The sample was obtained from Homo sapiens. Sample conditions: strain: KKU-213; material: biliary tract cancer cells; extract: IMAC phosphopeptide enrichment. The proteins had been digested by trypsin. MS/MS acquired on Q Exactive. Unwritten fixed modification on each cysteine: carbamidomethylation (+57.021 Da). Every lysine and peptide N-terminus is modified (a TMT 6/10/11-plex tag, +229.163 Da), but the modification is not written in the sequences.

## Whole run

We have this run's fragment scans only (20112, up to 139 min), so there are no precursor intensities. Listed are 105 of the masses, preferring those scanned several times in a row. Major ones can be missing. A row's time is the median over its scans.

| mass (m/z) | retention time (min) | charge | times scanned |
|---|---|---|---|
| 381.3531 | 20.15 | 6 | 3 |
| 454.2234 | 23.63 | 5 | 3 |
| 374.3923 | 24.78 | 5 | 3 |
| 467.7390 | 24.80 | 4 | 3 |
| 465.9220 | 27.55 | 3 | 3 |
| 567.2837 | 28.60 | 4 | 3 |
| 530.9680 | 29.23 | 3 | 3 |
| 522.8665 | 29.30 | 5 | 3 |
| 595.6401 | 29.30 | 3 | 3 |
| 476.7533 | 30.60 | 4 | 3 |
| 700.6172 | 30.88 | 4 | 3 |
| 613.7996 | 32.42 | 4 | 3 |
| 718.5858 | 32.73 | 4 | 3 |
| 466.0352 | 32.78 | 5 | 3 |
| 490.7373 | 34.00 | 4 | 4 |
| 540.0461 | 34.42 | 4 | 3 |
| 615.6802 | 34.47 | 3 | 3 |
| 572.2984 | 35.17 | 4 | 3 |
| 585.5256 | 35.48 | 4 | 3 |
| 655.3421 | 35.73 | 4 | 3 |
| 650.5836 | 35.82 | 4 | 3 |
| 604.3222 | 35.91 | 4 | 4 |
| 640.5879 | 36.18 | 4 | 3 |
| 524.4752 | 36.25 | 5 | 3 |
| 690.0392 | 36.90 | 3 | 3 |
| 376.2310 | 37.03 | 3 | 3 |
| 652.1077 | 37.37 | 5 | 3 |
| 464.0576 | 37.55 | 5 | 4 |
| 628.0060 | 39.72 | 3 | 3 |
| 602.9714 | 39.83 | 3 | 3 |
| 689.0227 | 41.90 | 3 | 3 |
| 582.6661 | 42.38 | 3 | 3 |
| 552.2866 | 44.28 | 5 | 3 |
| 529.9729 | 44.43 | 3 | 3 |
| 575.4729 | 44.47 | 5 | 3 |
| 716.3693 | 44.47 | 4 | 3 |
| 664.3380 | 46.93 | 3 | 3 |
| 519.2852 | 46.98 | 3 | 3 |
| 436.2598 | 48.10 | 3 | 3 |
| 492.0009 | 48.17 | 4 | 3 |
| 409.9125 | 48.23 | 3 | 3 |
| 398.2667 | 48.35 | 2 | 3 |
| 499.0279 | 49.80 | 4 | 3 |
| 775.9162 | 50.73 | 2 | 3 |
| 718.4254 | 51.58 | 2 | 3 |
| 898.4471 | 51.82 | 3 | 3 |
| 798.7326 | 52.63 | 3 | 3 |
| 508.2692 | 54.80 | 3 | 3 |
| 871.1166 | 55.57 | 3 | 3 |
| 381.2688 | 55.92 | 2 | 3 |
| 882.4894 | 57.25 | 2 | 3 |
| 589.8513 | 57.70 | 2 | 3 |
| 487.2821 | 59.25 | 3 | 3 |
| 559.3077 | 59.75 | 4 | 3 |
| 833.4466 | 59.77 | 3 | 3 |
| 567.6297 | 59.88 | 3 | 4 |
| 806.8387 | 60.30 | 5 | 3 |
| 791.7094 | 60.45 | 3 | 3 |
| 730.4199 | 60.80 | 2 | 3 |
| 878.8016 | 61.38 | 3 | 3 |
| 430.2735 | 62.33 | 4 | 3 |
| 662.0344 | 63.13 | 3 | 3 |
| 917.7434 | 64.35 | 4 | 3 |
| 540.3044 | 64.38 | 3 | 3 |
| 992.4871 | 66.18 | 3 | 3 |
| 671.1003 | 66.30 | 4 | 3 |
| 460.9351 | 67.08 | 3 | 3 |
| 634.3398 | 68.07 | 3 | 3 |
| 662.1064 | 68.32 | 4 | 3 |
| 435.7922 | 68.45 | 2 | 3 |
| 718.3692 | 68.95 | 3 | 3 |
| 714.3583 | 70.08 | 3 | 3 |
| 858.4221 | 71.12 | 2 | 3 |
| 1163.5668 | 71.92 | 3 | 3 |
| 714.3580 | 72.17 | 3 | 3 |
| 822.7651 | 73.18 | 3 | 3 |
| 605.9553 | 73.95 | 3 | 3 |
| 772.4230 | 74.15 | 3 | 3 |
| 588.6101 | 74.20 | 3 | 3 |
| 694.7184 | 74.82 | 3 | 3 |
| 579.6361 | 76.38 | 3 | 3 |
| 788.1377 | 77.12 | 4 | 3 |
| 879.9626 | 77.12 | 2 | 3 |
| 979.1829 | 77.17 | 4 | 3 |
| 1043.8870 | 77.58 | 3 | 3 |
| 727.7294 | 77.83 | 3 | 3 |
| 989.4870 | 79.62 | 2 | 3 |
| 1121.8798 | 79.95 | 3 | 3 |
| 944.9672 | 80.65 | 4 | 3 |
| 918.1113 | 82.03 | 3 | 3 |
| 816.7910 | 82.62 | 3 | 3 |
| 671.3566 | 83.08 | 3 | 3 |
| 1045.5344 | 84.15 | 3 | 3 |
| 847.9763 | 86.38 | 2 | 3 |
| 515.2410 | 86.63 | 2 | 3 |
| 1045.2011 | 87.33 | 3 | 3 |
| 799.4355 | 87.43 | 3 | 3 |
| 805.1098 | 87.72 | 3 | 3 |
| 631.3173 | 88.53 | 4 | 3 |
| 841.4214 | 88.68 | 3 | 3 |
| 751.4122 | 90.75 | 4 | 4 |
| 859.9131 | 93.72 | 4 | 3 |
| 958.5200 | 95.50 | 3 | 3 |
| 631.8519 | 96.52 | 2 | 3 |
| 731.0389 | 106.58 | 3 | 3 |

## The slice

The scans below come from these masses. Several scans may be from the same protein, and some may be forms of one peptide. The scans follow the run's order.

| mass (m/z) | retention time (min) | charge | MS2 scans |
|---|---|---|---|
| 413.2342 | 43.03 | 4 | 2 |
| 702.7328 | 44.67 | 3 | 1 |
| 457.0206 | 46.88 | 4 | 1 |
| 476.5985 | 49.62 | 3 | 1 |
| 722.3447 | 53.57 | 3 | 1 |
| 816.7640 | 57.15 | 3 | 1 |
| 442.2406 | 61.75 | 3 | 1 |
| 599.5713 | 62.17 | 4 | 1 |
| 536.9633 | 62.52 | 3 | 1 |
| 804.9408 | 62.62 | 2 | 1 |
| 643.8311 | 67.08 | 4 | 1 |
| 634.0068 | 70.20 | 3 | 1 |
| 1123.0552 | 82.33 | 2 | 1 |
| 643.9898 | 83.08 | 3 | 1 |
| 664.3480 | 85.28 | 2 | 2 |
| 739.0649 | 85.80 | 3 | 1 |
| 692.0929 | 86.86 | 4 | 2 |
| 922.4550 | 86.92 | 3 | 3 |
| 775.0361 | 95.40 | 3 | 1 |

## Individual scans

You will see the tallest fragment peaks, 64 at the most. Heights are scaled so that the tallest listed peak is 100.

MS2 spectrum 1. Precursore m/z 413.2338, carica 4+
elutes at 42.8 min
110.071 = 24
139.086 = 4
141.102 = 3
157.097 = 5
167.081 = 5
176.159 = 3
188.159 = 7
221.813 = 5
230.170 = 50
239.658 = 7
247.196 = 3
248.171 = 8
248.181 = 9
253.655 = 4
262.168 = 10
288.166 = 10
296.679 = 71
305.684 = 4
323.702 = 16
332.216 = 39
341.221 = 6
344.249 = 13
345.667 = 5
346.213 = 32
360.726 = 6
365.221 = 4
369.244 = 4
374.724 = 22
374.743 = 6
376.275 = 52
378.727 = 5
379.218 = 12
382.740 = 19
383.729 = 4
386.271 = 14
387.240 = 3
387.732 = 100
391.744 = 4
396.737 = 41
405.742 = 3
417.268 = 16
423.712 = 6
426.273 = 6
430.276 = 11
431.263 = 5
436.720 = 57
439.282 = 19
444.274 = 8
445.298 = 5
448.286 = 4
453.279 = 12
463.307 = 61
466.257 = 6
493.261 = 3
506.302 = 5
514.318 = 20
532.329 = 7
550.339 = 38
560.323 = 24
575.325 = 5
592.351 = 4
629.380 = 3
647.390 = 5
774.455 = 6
What it could be:
1. RHS[Phospho]VTLPSSK - 0.99
Explained peaks:
imm. H: 110.071
intact tag: 230.170
b2-NH3^2: 253.655
b2^2: 262.168
b3-H3PO4^2: 296.679
b3^2: 345.667
b4-H3PO4^2: 346.213
y1: 376.275
b1: 386.271
b5-H3PO4^2: 396.737
y6^2: 431.263
b5-H2O^2: 436.720
y2-H2O: 445.298
b6-H3PO4^2: 453.279
y2: 463.307
b6-H2O^2: 493.261
b2-NH3: 506.302
y3-H2O: 532.329
y3: 550.339
b3-H3PO4: 592.351
y4-H2O: 629.380
y4: 647.390

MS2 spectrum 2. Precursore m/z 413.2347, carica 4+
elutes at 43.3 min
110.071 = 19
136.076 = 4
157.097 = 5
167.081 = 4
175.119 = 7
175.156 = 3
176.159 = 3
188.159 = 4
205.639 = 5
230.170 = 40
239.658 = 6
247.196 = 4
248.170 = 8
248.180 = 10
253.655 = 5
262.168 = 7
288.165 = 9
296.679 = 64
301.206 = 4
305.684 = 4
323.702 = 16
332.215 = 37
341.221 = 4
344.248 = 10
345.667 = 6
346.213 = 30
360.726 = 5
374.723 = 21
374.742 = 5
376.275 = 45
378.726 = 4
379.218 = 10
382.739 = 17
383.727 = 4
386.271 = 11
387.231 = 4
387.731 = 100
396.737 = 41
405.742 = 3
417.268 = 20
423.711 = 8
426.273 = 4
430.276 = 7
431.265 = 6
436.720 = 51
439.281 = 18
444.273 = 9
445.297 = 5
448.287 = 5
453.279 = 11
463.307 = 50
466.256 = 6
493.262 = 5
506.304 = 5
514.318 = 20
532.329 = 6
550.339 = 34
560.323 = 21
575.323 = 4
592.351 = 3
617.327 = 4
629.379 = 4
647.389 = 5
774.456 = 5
Same precursor as scan 1. The peaks in common include that scan's b1, b2^2, b3^2, y1, y2, y3, y4 and y6^2.
What it could be:
1. RHS[Phospho]VTLPSSK - 0.98
Explained peaks:
imm. H: 110.071
intact tag: 230.170
b2-NH3^2: 253.655
b2^2: 262.168
b3-H3PO4^2: 296.679
b3^2: 345.667
b4-H3PO4^2: 346.213
y1: 376.275
b1: 386.271
b5-H3PO4^2: 396.737
y6^2: 431.265
b5-H2O^2: 436.720
y2-H2O: 445.297
b6-H3PO4^2: 453.279
y2: 463.307
b6-H2O^2: 493.262
b2-NH3: 506.304
y3-H2O: 532.329
y3: 550.339
b3-H3PO4: 592.351
y4-H2O: 629.379
y4: 647.389

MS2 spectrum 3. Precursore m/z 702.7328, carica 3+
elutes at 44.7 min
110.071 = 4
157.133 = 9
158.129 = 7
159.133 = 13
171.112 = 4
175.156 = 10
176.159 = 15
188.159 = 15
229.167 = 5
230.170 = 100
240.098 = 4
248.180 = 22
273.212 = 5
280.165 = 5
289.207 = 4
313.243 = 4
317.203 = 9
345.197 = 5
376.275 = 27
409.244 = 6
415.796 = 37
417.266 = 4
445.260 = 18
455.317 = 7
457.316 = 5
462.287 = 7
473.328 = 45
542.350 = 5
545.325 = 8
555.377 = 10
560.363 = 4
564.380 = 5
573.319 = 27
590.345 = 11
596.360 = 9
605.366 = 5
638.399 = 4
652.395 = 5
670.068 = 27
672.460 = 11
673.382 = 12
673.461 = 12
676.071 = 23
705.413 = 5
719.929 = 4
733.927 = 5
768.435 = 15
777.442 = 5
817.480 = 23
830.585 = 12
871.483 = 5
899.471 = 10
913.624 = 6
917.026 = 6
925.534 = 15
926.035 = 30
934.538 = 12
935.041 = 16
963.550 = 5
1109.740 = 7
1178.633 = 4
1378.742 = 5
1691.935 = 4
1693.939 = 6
What it could be:
1. SQQQPTPVT[Phospho]PKK - 0.99
Explained peaks:
intact tag: 230.170
a1: 289.207
b1: 317.203
y1: 376.275
y3^2: 415.796
a2: 417.266
b2: 445.260
y4-H3PO4^2: 457.316
a3: 545.325
y6-H3PO4^2: 555.377
b3: 573.319
y3: 830.585
a6: 871.483
b6: 899.471
y4-H3PO4: 913.624
y6-H3PO4: 1109.740
b9-H3PO4: 1178.633

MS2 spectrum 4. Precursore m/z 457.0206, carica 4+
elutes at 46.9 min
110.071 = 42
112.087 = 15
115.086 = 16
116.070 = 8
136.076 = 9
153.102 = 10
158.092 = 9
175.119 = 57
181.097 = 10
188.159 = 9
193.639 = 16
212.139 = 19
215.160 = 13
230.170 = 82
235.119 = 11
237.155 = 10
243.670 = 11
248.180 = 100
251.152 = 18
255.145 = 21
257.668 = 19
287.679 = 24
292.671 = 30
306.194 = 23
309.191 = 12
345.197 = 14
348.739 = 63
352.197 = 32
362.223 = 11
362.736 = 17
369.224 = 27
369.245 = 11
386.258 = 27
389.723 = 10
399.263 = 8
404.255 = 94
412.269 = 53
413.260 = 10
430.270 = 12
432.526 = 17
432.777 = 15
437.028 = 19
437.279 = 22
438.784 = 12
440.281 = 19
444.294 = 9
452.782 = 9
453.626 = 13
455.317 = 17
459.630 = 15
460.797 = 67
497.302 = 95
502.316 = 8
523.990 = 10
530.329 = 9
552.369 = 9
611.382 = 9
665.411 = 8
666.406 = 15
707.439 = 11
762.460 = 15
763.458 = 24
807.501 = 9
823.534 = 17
What it could be:
1. RAGPLT[Phospho]PPKPPR - 0.99
Explained peaks:
imm. R-NH3: 112.087
y1-NH3: 158.092
y1: 175.119
b1^2: 193.639
intact tag: 230.170
y2-NH3: 255.145
b3^2: 257.668
b4^2: 306.194
y3-NH3: 352.197
b5^2: 362.736
y3: 369.224
b6-H3PO4^2: 404.255
y5^2: 412.269
precursor-H3PO4^4: 432.526
precursor-H3PO4^4 13C: 432.777
b2-NH3: 440.281
b7-H3PO4^2: 452.782
internal PK: 455.317
y6^2: 460.797
b3-NH3: 497.302
y7-H3PO4^2: 502.316
internal PPK: 552.369
b4: 611.382
b5-NH3: 707.439
b6-H3PO4: 807.501
y5: 823.534

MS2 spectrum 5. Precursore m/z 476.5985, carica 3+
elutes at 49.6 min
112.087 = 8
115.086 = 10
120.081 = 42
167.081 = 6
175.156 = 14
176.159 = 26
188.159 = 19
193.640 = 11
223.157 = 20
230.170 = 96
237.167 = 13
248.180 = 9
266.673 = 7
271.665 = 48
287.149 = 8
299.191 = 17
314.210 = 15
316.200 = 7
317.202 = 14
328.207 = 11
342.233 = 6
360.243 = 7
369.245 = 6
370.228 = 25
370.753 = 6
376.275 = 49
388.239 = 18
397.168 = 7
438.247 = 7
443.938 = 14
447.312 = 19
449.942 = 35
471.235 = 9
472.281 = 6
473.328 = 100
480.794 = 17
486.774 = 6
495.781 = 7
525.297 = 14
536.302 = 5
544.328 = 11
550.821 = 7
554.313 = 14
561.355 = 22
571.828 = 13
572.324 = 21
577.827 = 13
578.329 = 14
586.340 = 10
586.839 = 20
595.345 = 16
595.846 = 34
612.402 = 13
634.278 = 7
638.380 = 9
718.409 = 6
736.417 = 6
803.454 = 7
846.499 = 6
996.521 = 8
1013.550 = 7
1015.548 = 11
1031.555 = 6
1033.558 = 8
What it could be:
1. S[Phospho]APSFRPK - 0.80
2. SAPS[Phospho]FRPK - 0.20
Localization is not certain.
Explained peaks, assuming the first:
imm. R-NH3: 112.087
imm. F: 120.081
intact tag: 230.170
y2^2: 237.167
b2-H3PO4: 370.228
y1: 376.275
b1: 397.168
precursor-H3PO4^3: 443.938
y6-NH3^2: 472.281
y2: 473.328
y6^2: 480.794
b4-H3PO4: 554.313
y3-NH3: 612.402
b4-H2O: 634.278
y5-NH3: 846.499

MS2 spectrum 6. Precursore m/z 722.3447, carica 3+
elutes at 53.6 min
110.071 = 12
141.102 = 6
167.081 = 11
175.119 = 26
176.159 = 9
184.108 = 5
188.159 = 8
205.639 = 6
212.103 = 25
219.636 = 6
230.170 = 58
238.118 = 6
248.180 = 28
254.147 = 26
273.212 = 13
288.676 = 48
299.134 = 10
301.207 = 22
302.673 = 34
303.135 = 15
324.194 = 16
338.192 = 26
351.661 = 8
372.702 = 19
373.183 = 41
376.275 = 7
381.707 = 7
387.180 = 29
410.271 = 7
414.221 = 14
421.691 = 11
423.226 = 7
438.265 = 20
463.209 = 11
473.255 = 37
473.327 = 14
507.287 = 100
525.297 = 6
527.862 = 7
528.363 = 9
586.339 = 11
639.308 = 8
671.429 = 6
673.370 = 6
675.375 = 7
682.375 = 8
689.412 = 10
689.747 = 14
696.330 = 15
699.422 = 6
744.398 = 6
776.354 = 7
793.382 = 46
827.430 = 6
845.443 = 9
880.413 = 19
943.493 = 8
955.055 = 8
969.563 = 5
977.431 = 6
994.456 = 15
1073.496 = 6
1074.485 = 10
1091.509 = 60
What it could be:
1. AHS[Phospho]PASTLPNSPGSTFER - 0.99
Explained peaks:
imm. H: 110.071
y1: 175.119
internal PN-CO: 184.108
internal PN: 212.103
b2^2: 219.636
intact tag: 230.170
b3-H3PO4^2: 254.147
a1: 273.212
internal PNS: 299.134
b1: 301.207
b4-H3PO4^2: 302.673
b3^2: 303.135
b5-H3PO4^2: 338.192
b4^2: 351.661
b6-H3PO4^2: 381.707
b5^2: 387.180
a2: 410.271
b6-H2O^2: 421.691
b2: 438.265
b3-H3PO4: 507.287
y5: 639.308
b5-H3PO4: 675.375
y6: 696.330
y7-NH3: 776.354
y7: 793.382
y8: 880.413
y9-NH3: 977.431
y9: 994.456
y10-H2O: 1073.496
y10-NH3: 1074.485
y10: 1091.509

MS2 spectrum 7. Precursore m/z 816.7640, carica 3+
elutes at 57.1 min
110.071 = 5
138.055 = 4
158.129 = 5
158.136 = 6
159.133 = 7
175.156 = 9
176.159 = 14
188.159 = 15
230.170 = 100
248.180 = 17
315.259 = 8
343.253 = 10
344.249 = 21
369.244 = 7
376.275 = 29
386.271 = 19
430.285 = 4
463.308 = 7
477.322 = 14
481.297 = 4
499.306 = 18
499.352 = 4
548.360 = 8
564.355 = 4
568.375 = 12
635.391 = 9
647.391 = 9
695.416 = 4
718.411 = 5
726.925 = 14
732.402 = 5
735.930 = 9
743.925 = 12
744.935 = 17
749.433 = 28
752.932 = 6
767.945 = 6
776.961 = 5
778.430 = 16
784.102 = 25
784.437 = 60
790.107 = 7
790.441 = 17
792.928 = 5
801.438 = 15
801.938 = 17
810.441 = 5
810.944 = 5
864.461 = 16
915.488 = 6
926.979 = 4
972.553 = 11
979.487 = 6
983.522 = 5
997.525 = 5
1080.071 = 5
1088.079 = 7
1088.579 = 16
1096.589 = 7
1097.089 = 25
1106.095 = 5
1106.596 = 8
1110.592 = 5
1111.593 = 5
What it could be:
1. RLS[Phospho]MSEVKDDNSATK - 0.70
2. RLSMS[Phospho]EVKDDNSATK - 0.30
Localization is not certain.
Explained peaks, assuming the first:
intact tag: 230.170
y1: 376.275
b1: 386.271
y2: 477.322
b2: 499.352
y3: 548.360
b3-H3PO4: 568.375
y4: 635.391
y9^2: 718.411
y5-NH3: 732.402
b9-H3PO4^2: 743.925
y5: 749.433
precursor-H3PO4^3: 784.102
precursor-H3PO4^3 13C: 784.437
b10-H3PO4^2: 801.438
b10-H3PO4^2 13C: 801.938
y6: 864.461
b6-H3PO4: 915.488
y7: 979.487

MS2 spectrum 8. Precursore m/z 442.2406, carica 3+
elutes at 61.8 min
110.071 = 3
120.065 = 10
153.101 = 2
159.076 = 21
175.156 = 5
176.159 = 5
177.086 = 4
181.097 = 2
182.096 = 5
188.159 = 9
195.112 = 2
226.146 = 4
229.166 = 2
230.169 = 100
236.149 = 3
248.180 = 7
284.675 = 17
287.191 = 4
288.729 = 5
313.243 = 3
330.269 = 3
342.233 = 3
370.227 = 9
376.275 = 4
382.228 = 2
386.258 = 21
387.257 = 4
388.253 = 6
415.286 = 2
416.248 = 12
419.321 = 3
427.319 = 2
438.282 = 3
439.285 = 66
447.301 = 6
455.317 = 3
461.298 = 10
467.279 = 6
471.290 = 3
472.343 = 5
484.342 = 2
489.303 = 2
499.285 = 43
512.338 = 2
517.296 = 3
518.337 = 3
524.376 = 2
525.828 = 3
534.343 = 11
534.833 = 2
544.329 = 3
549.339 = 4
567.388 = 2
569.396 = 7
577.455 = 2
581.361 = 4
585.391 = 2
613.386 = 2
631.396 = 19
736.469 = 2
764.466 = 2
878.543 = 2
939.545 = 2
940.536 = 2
What it could be:
1. WT[Phospho]PPKGT - 0.99
Explained peaks:
y1: 120.065
y2-H2O: 159.076
y2: 177.086
intact tag: 230.169
a1: 388.253
b1: 416.248
b2-H3PO4: 499.285
internal PKG: 512.338
b5-H3PO4^2: 525.828
y3: 534.343
y4-H2O: 613.386
y4: 631.396

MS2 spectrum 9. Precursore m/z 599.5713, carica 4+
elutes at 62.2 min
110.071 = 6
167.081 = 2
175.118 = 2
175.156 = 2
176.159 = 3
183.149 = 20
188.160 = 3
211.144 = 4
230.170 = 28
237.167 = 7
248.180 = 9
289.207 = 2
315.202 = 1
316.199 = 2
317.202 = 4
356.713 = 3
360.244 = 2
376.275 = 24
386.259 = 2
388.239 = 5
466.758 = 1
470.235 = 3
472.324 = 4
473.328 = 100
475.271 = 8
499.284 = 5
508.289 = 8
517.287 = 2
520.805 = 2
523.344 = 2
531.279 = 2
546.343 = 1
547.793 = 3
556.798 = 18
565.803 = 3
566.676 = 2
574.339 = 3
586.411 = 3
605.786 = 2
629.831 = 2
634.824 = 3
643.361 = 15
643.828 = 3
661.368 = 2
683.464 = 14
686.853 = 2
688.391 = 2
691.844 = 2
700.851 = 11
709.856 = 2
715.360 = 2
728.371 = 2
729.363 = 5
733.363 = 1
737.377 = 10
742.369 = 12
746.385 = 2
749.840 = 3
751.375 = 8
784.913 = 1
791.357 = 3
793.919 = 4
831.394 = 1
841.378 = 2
What it could be:
1. SASVSPTRN[Deamidated]SSNT[Phospho]LPIPK - 0.70
2. SASVSPTRNSSN[Deamidated]T[Phospho]LPIPK - 0.20
Explained peaks, assuming the first:
internal LP-CO: 183.149
internal LP: 211.144
intact tag: 230.170
y2^2: 237.167
a1: 289.207
b1: 317.202
a2: 360.244
y1: 376.275
b2: 388.239
internal PTRN[Deamidated]: 470.235
y2: 473.328
b3: 475.271
b8-H2O^2: 499.284
b8^2: 508.289
a4: 546.343
b9-H2O^2: 556.798
b9^2: 565.803
b4: 574.339
y3: 586.411
b5-H2O: 643.361
b11-H2O^2: 643.828
b5: 661.368
y4: 683.464
b12-H2O^2: 700.851
b12^2: 709.856
b13-H3PO4^2: 751.375
b13-H2O^2: 791.357

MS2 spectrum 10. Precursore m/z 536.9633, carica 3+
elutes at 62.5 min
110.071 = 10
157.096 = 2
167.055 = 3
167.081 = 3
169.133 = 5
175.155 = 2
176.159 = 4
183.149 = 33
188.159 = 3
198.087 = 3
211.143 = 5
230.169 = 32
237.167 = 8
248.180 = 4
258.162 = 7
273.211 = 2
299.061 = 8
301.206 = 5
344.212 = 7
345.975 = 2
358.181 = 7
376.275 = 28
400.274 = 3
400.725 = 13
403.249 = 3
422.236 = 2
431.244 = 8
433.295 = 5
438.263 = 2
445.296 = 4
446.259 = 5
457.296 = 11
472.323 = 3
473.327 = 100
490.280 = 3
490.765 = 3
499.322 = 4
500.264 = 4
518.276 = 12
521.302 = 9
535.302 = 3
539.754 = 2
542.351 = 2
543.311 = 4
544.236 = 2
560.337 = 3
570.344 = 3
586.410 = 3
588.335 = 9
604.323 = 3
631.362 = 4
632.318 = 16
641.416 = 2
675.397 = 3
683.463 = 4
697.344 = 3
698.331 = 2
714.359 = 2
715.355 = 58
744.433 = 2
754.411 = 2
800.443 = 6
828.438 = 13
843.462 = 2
What it could be:
1. NSSNT[Phospho]LPIPK - 0.99
Explained peaks:
internal LP-CO: 183.149
internal LP: 211.143
intact tag: 230.169
y2^2: 237.167
b1: 344.212
y1: 376.275
a2: 403.249
b2: 431.244
y2: 473.327
a3: 490.280
b3-H2O: 500.264
b3: 518.276
y3: 586.410
a4: 604.323
b4: 632.318
y4: 683.463
b5-H3PO4: 715.355
b6-H3PO4: 828.438

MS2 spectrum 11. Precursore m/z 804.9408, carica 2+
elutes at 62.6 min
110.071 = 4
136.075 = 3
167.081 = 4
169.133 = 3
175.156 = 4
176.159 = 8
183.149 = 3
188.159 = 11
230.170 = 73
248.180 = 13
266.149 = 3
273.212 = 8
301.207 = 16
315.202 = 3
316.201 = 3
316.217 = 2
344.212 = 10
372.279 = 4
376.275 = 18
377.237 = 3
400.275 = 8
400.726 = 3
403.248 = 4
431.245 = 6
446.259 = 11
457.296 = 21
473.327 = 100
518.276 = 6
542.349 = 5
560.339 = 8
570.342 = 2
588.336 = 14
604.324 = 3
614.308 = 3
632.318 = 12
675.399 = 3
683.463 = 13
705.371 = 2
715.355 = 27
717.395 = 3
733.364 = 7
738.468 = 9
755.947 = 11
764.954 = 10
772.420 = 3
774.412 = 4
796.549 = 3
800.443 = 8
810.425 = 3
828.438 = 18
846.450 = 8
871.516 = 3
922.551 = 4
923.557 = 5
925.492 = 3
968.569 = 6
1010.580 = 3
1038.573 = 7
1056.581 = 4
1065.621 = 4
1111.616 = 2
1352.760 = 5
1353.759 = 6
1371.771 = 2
The same neutral mass as scan 10, in a different charge state and at about the same time. Shared peaks include that scan's b1, b2, b3, b4, y1, y2 and y4.
What it could be:
1. NSSNT[Phospho]LPIPK - 0.99
Explained peaks:
intact tag: 230.170
a1: 316.217
b1: 344.212
y1: 376.275
a2: 403.248
b2: 431.245
y2: 473.327
b3: 518.276
a4: 604.324
b4-H2O: 614.308
b4: 632.318
y4: 683.463
b5-H3PO4: 715.355
precursor-H3PO4^2: 755.947
y5: 796.549
b6-H3PO4: 828.438
b7-H3PO4: 925.492
b8-H3PO4: 1038.573

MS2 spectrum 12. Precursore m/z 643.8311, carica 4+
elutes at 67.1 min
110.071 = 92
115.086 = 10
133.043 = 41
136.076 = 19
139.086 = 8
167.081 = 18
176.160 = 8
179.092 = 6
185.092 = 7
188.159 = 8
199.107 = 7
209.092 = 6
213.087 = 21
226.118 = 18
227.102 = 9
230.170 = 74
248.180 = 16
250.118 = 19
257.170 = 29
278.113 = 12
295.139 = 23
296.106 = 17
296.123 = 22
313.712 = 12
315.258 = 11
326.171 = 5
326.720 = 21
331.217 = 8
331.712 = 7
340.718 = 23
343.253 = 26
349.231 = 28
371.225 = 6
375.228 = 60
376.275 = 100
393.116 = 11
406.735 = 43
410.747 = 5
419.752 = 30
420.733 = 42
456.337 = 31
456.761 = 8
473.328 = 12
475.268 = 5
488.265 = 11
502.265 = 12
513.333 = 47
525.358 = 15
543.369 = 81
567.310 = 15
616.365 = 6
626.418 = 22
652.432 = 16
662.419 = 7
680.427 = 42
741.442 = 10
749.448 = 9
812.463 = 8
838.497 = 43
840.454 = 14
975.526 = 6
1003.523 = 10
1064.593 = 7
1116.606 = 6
What it could be:
1. LISHCYIPQS[Phospho]PEPDLHK - 0.99
Explained peaks:
imm. H: 110.071
imm. C(cam): 133.043
imm. Y: 136.076
internal PD-CO: 185.092
internal PE-CO: 199.107
internal PE-H2O: 209.092
internal PD: 213.087
internal PQ: 226.118
internal PE: 227.102
intact tag: 230.170
y2^2: 257.170
y3^2: 313.712
a1: 315.258
internal PDL: 326.171
b4-H2O^2: 331.712
b4^2: 340.718
b1: 343.253
y4^2: 371.225
y1: 376.275
internal PQS[Phospho]: 393.116
y5-H2O^2: 410.747
y5^2: 419.752
b5^2: 420.733
b2: 456.337
y6-H2O^2: 475.268
b6^2: 502.265
y2: 513.333
b3-H2O: 525.358
b3: 543.369
y8-H3PO4^2: 567.310
y3: 626.418
a4: 652.432
b4-H2O: 662.419
b4: 680.427
y4: 741.442
a5: 812.463
y5: 838.497
b5: 840.454
a6: 975.526
b6: 1003.523
y7: 1064.593
b7: 1116.606

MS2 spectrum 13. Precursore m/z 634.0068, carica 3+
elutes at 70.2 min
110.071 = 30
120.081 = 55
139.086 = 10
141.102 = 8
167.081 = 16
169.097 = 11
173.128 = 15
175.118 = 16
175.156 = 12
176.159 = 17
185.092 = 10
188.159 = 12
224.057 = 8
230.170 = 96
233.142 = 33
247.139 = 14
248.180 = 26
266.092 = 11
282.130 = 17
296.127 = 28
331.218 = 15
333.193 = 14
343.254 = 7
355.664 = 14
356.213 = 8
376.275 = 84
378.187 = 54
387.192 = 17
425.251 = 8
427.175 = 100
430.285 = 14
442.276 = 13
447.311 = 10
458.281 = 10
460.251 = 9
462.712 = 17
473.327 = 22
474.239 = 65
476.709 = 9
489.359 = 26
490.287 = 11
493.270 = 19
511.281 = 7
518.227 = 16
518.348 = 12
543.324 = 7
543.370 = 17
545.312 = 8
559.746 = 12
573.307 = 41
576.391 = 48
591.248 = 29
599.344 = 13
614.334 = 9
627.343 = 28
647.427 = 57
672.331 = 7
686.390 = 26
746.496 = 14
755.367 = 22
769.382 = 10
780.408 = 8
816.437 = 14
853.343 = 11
What it could be:
1. S[Phospho]GHFDVTTVASIK - 0.99
Explained peaks:
imm. H: 110.071
imm. F: 120.081
intact tag: 230.170
b3-H3PO4^2: 247.139
b3^2: 296.127
b2-H3PO4: 356.213
y1: 376.275
b5-H3PO4^2: 378.187
b5^2: 427.175
b6^2: 476.709
y2: 489.359
b3-H3PO4: 493.270
b7-H2O^2: 518.227
y3: 576.391
b3: 591.248
y4: 647.427
y5: 746.496
b5-H3PO4: 755.367
b5: 853.343

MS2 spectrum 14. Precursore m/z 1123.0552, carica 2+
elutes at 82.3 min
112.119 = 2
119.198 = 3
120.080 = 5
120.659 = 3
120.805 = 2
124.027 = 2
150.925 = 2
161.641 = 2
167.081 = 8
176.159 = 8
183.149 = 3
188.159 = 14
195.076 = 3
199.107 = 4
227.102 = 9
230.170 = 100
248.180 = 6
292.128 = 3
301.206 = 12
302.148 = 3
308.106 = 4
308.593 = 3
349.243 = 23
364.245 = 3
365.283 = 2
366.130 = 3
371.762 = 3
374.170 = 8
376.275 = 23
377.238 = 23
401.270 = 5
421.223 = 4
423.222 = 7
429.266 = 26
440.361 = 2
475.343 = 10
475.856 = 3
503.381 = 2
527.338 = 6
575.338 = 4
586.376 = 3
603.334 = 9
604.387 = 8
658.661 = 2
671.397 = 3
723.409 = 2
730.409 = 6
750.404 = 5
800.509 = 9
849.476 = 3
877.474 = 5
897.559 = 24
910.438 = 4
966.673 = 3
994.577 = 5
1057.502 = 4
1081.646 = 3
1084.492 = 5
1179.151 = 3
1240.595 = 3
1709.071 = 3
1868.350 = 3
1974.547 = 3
What it could be:
1. FPEFCSS[Phospho]PSPPVEVK - 0.55
2. FPEFCSSPS[Phospho]PPVEVK - 0.25
3. FPEFCS[Phospho]SPSPPVEVK - 0.15
Localization is not certain.
Explained peaks, assuming the first:
imm. F: 120.080
intact tag: 230.170
a1: 349.243
internal PEF: 374.170
y1: 376.275
b1: 377.238
internal PPVE: 423.222
y2: 475.343
a3: 575.338
y3-H2O: 586.376
b3: 603.334
y3: 604.387
b4: 750.404
y5: 800.509
y6: 897.559
b5: 910.438
y8: 1081.646

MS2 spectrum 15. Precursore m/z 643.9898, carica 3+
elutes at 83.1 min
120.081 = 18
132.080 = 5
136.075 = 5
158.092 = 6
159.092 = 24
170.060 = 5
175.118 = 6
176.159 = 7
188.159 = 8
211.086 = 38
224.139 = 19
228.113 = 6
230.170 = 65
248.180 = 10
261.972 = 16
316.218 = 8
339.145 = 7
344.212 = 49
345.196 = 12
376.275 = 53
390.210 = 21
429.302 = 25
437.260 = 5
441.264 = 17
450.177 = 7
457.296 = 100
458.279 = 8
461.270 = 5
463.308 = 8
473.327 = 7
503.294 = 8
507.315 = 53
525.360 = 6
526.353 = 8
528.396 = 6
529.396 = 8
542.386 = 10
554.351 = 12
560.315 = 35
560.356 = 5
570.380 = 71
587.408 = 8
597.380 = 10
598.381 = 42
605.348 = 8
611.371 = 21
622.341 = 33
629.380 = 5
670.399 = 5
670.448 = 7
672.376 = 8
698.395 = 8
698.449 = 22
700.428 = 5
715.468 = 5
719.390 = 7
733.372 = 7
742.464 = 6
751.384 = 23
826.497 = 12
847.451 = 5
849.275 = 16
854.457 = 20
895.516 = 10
What it could be:
1. NLLQQS[Phospho]WEDMK - 0.99
Explained peaks:
imm. W: 159.092
intact tag: 230.170
a1: 316.218
b1: 344.212
y1: 376.275
a2: 429.302
b2: 457.296
y2: 507.315
a3: 542.386
b3: 570.380
y3: 622.341
y4-H2O: 733.372
y4: 751.384
b5: 826.497
b6-H3PO4: 895.516

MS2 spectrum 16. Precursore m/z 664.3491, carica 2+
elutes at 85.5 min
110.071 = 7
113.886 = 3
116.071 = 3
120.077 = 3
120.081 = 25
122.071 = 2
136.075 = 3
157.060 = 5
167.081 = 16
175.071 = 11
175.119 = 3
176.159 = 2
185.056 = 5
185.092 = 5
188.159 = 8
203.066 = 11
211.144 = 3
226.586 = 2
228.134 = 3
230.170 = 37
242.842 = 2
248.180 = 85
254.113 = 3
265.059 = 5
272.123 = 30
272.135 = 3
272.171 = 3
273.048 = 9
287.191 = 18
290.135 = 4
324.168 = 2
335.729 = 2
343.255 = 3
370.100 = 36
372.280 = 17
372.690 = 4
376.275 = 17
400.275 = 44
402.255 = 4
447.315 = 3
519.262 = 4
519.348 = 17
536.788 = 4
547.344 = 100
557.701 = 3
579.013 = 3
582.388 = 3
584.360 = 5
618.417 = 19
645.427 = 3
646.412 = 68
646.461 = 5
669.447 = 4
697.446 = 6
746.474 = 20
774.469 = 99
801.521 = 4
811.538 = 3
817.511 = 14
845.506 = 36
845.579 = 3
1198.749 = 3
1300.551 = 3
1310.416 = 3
What it could be:
1. GLFVQALPS[Phospho]S - 0.75
2. GLFVQALPSS[Phospho] - 0.20
Localization is not certain.
Explained peaks, assuming the first:
imm. F: 120.081
y2-H3PO4: 175.071
internal LP: 211.144
internal VQ: 228.134
intact tag: 230.170
internal PS[Phospho]: 265.059
y3-H3PO4: 272.123
y2: 273.048
b1: 287.191
y3: 370.100
a2: 372.280
b2: 400.275
a3: 519.348
b3: 547.344
a4: 618.417
b4: 646.412
a5: 746.474
b5: 774.469
a6: 817.511
b6: 845.506

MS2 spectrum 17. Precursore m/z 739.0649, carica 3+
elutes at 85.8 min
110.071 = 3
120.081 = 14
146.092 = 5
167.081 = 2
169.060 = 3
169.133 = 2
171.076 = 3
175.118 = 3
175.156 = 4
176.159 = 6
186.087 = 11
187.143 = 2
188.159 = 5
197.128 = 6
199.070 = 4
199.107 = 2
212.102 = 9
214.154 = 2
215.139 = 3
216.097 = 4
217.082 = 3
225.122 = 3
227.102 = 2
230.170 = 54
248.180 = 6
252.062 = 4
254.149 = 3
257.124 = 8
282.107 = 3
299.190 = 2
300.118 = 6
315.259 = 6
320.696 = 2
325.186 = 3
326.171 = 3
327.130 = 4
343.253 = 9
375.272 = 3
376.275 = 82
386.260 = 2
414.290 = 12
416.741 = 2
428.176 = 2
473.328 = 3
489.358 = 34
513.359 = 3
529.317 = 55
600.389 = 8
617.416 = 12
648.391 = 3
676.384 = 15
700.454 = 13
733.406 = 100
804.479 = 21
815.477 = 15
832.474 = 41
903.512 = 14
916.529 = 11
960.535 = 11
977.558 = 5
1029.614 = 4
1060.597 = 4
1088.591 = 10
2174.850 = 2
What it could be:
1. LADFGVAGQLTDT[Phospho]QIK - 0.98
Explained peaks:
imm. F: 120.081
internal GQ: 186.087
internal LT-CO: 187.143
internal LT-H2O: 197.128
internal TD-H2O: 199.070
internal LT: 215.139
internal TD: 217.082
intact tag: 230.170
internal AGQ: 257.124
a1: 315.259
b1: 343.253
y1: 376.275
b2: 414.290
y2: 489.358
b3: 529.317
y3-NH3: 600.389
y3: 617.416
a4: 648.391
b4: 676.384
y4-H3PO4: 700.454
b5: 733.406
a6: 804.479
y5-H3PO4: 815.477
b6: 832.474
b7: 903.512
y6-H3PO4: 916.529
b8: 960.535
y7-H3PO4: 1029.614
a9: 1060.597
b9: 1088.591

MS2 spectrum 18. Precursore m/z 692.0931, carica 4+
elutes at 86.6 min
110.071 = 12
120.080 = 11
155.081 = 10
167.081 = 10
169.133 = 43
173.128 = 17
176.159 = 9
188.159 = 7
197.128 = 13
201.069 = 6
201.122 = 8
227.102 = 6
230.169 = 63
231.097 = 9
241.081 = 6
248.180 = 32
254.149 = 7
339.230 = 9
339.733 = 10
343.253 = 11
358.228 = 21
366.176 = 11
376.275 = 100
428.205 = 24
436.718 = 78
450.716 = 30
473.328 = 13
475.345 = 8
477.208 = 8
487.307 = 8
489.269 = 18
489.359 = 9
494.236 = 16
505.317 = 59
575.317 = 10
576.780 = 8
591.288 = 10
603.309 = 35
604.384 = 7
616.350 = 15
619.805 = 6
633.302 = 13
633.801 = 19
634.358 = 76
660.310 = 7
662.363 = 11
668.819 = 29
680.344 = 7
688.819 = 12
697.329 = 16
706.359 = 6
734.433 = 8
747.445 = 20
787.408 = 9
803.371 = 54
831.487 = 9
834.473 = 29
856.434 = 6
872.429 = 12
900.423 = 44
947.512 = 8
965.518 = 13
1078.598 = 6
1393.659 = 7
What it could be:
1. QMNMS[Phospho]PPPGNAGPVIMSIEEK - 0.99
Explained peaks:
internal PG: 155.081
internal PV-CO: 169.133
internal SI-CO: 173.128
internal PV: 197.128
internal SI: 201.122
intact tag: 230.169
internal GPV: 254.149
b1: 358.228
internal PPGN: 366.176
y1: 376.275
y2-H2O: 487.307
b2: 489.269
internal PPGNAG: 494.236
y2: 505.317
a3: 575.317
b3: 603.309
y3-H2O: 616.350
y3: 634.358
y4: 747.445
b5-H3PO4: 803.371
y5: 834.473
b6-H3PO4: 900.423
y6-H2O: 947.512
y6: 965.518
y7: 1078.598
b12-H3PO4: 1393.659

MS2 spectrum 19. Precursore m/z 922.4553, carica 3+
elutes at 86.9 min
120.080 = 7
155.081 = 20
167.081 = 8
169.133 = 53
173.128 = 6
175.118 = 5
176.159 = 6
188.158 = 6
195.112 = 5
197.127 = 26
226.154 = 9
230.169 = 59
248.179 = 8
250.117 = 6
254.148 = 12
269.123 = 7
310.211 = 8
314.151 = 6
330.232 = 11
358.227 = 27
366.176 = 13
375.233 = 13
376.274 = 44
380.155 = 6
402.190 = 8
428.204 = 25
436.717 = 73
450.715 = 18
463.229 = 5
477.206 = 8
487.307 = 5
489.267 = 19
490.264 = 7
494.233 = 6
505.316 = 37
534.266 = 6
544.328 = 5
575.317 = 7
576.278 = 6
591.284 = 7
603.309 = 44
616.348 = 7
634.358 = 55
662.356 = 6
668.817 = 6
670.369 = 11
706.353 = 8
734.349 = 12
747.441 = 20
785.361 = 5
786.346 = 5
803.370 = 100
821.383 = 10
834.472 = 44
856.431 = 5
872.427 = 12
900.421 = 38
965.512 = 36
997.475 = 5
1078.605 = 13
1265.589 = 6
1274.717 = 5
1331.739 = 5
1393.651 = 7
Same neutral mass as scan 18, in a different charge state and at about the same time. The peaks in common include scan 18's b3, y1, y2, y3, y4, y5, y6 and y7.
What it could be:
1. QMNMS[Phospho]PPPGNAGPVIMSIEEK - 0.99
Explained peaks:
internal PG: 155.081
internal PV-CO: 169.133
internal PP: 195.112
internal PV: 197.127
intact tag: 230.169
internal GPV: 254.148
internal PGN: 269.123
internal PVI: 310.211
a1: 330.232
b1: 358.227
internal PPGN: 366.176
y1: 376.274
internal PPPGN: 463.229
y2-H2O: 487.307
b2: 489.267
internal PPGNAG: 494.233
y2: 505.316
internal PPPGNA: 534.266
a3: 575.317
b3: 603.309
y3-H2O: 616.348
y3: 634.358
a4: 706.353
b4: 734.349
y4: 747.441
b5-H3PO4: 803.370
y5: 834.472
b6-H3PO4: 900.421
y6: 965.512
b7-H3PO4: 997.475
y7: 1078.605
b10-H3PO4: 1265.589
y9: 1274.717
y10: 1331.739
b12-H3PO4: 1393.651

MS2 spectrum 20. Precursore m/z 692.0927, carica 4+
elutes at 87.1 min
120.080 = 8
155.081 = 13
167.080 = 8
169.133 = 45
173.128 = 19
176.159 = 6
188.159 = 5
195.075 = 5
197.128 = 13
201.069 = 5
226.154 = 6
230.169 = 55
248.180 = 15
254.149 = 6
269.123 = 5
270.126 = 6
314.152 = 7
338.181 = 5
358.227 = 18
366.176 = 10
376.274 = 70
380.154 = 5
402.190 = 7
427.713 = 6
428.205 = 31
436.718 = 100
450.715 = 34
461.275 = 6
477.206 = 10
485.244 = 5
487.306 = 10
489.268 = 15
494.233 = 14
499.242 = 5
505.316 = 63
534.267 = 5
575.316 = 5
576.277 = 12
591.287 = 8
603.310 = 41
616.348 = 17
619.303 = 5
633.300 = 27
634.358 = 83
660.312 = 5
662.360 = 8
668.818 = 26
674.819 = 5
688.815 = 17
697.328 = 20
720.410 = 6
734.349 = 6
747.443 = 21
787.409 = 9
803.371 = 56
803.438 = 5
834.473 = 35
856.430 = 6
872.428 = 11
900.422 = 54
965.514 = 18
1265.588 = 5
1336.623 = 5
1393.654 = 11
Same precursor as scan 18. Shared peaks include that scan's b2, b3, y1, y2, y3, y4, y5 and y6.
What it could be:
1. QMNMS[Phospho]PPPGNAGPVIMSIEEK - 0.99
Explained peaks:
internal PG: 155.081
internal PV-CO: 169.133
internal PV: 197.128
intact tag: 230.169
internal GPV: 254.149
internal PGN: 269.123
b1: 358.227
internal PPGN: 366.176
y1: 376.274
a2: 461.275
y2-H2O: 487.306
b2: 489.268
internal PPGNAG: 494.233
y2: 505.316
internal PPPGNA: 534.267
a3: 575.316
b3: 603.310
y3-H2O: 616.348
y3: 634.358
b4: 734.349
y4: 747.443
b5-H3PO4: 803.371
y5: 834.473
b6-H3PO4: 900.422
y6: 965.514
b10-H3PO4: 1265.588
b11-H3PO4: 1336.623
b12-H3PO4: 1393.654

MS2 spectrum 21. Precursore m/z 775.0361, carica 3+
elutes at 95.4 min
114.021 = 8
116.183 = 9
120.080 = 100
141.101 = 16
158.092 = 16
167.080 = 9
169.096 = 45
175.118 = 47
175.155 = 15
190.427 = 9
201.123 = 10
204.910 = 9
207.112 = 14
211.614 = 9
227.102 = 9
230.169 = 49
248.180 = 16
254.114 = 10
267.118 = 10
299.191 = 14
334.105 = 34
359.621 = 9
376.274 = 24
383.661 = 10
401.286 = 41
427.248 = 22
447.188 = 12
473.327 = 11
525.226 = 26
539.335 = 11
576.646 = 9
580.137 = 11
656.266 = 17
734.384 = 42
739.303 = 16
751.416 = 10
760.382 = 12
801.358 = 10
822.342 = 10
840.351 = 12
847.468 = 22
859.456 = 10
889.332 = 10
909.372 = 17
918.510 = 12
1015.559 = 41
What it could be:
1. S[Phospho]QMTTSFTDPAISMDLLR - 0.99
Explained peaks:
imm. F: 120.080
internal PA-CO: 141.101
y1-NH3: 158.092
internal PA: 169.096
y1: 175.118
internal IS: 201.123
intact tag: 230.169
internal SMD: 334.105
y3: 401.286
b2-H3PO4: 427.248
internal ISMD: 447.188
b2: 525.226
b3: 656.266
y6: 734.384
b4-H2O: 739.303
b5-H3PO4: 760.382
b5-H2O: 840.351
y7: 847.468
y8: 918.510
y9: 1015.559

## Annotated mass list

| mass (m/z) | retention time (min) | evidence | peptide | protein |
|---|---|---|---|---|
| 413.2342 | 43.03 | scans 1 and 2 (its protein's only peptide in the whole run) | RHS[Phospho]VTLPSSK | ZFP36L1 (rests on one peptide) |
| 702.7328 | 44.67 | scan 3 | SQQQPTPVT[Phospho]PKK | KAT7 |
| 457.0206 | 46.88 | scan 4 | RAGPLT[Phospho]PPKPPR | DLG5 |
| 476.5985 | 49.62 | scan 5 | S[Phospho]APSFRPK (site uncertain) | DLG5 |
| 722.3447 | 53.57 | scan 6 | AHS[Phospho]PASTLPNSPGSTFER | COL17A1 |
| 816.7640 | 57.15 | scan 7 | RLS[Phospho]MSEVKDDNSATK (site uncertain) | DLG5 |
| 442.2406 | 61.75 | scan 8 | WT[Phospho]PPKGT | KAT7 |
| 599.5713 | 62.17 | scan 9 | SASVSPTRN[Deamidated]SSNT[Phospho]LPIPK (uncertain) | COL17A1 |
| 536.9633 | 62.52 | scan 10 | NSSNT[Phospho]LPIPK | COL17A1 |
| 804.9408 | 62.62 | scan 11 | NSSNT[Phospho]LPIPK | COL17A1 |
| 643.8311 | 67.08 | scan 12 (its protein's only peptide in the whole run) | LISHCYIPQS[Phospho]PEPDLHK | PTPDC1 (rests on one peptide) |
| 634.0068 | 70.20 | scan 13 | S[Phospho]GHFDVTTVASIK | DLG5 |
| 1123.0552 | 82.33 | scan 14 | FPEFCSS[Phospho]PSPPVEVK (site uncertain) | INTS3 |
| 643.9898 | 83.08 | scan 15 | NLLQQS[Phospho]WEDMK | DLG5 |
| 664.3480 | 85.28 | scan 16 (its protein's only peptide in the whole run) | GLFVQALPS[Phospho]S (site uncertain) | RFX1 (rests on one peptide) |
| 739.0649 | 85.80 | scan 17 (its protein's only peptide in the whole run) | LADFGVAGQLTDT[Phospho]QIK | STK24 (or a close relative) (rests on one peptide) |
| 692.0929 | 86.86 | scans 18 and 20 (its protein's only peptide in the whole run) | QMNMS[Phospho]PPPGNAGPVIMSIEEK | PABPN1 (or a close relative) (rests on one peptide) |
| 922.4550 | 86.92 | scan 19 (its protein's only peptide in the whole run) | QMNMS[Phospho]PPPGNAGPVIMSIEEK | PABPN1 (or a close relative) (rests on one peptide) |
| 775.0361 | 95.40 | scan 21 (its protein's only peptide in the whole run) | S[Phospho]QMTTSFTDPAISMDLLR | DNTTIP1 (rests on one peptide) |

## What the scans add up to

- Scans 3 and 8: 2 peptides of Histone acetyltransferase KAT7 (KAT7, O95251). These scans cover residues 80-91 and 605-611 of its 611 residues.
- Scans 4, 5, 7, 13 and 15: 5 peptides of Disks large homolog 5 (DLG5, Q8TDM6). These scans cover residues 259-269, 1006-1017, 1115-1122, 1664-1678 and 1795-1807 of its 1919 residues.
- Scans 6, 9, 10 and 11: 3 peptides of Collagen alpha-1(XVII) chain (COL17A1, Q9UMD9). These scans cover residues 83-100 and 170-187 of its 1497 residues.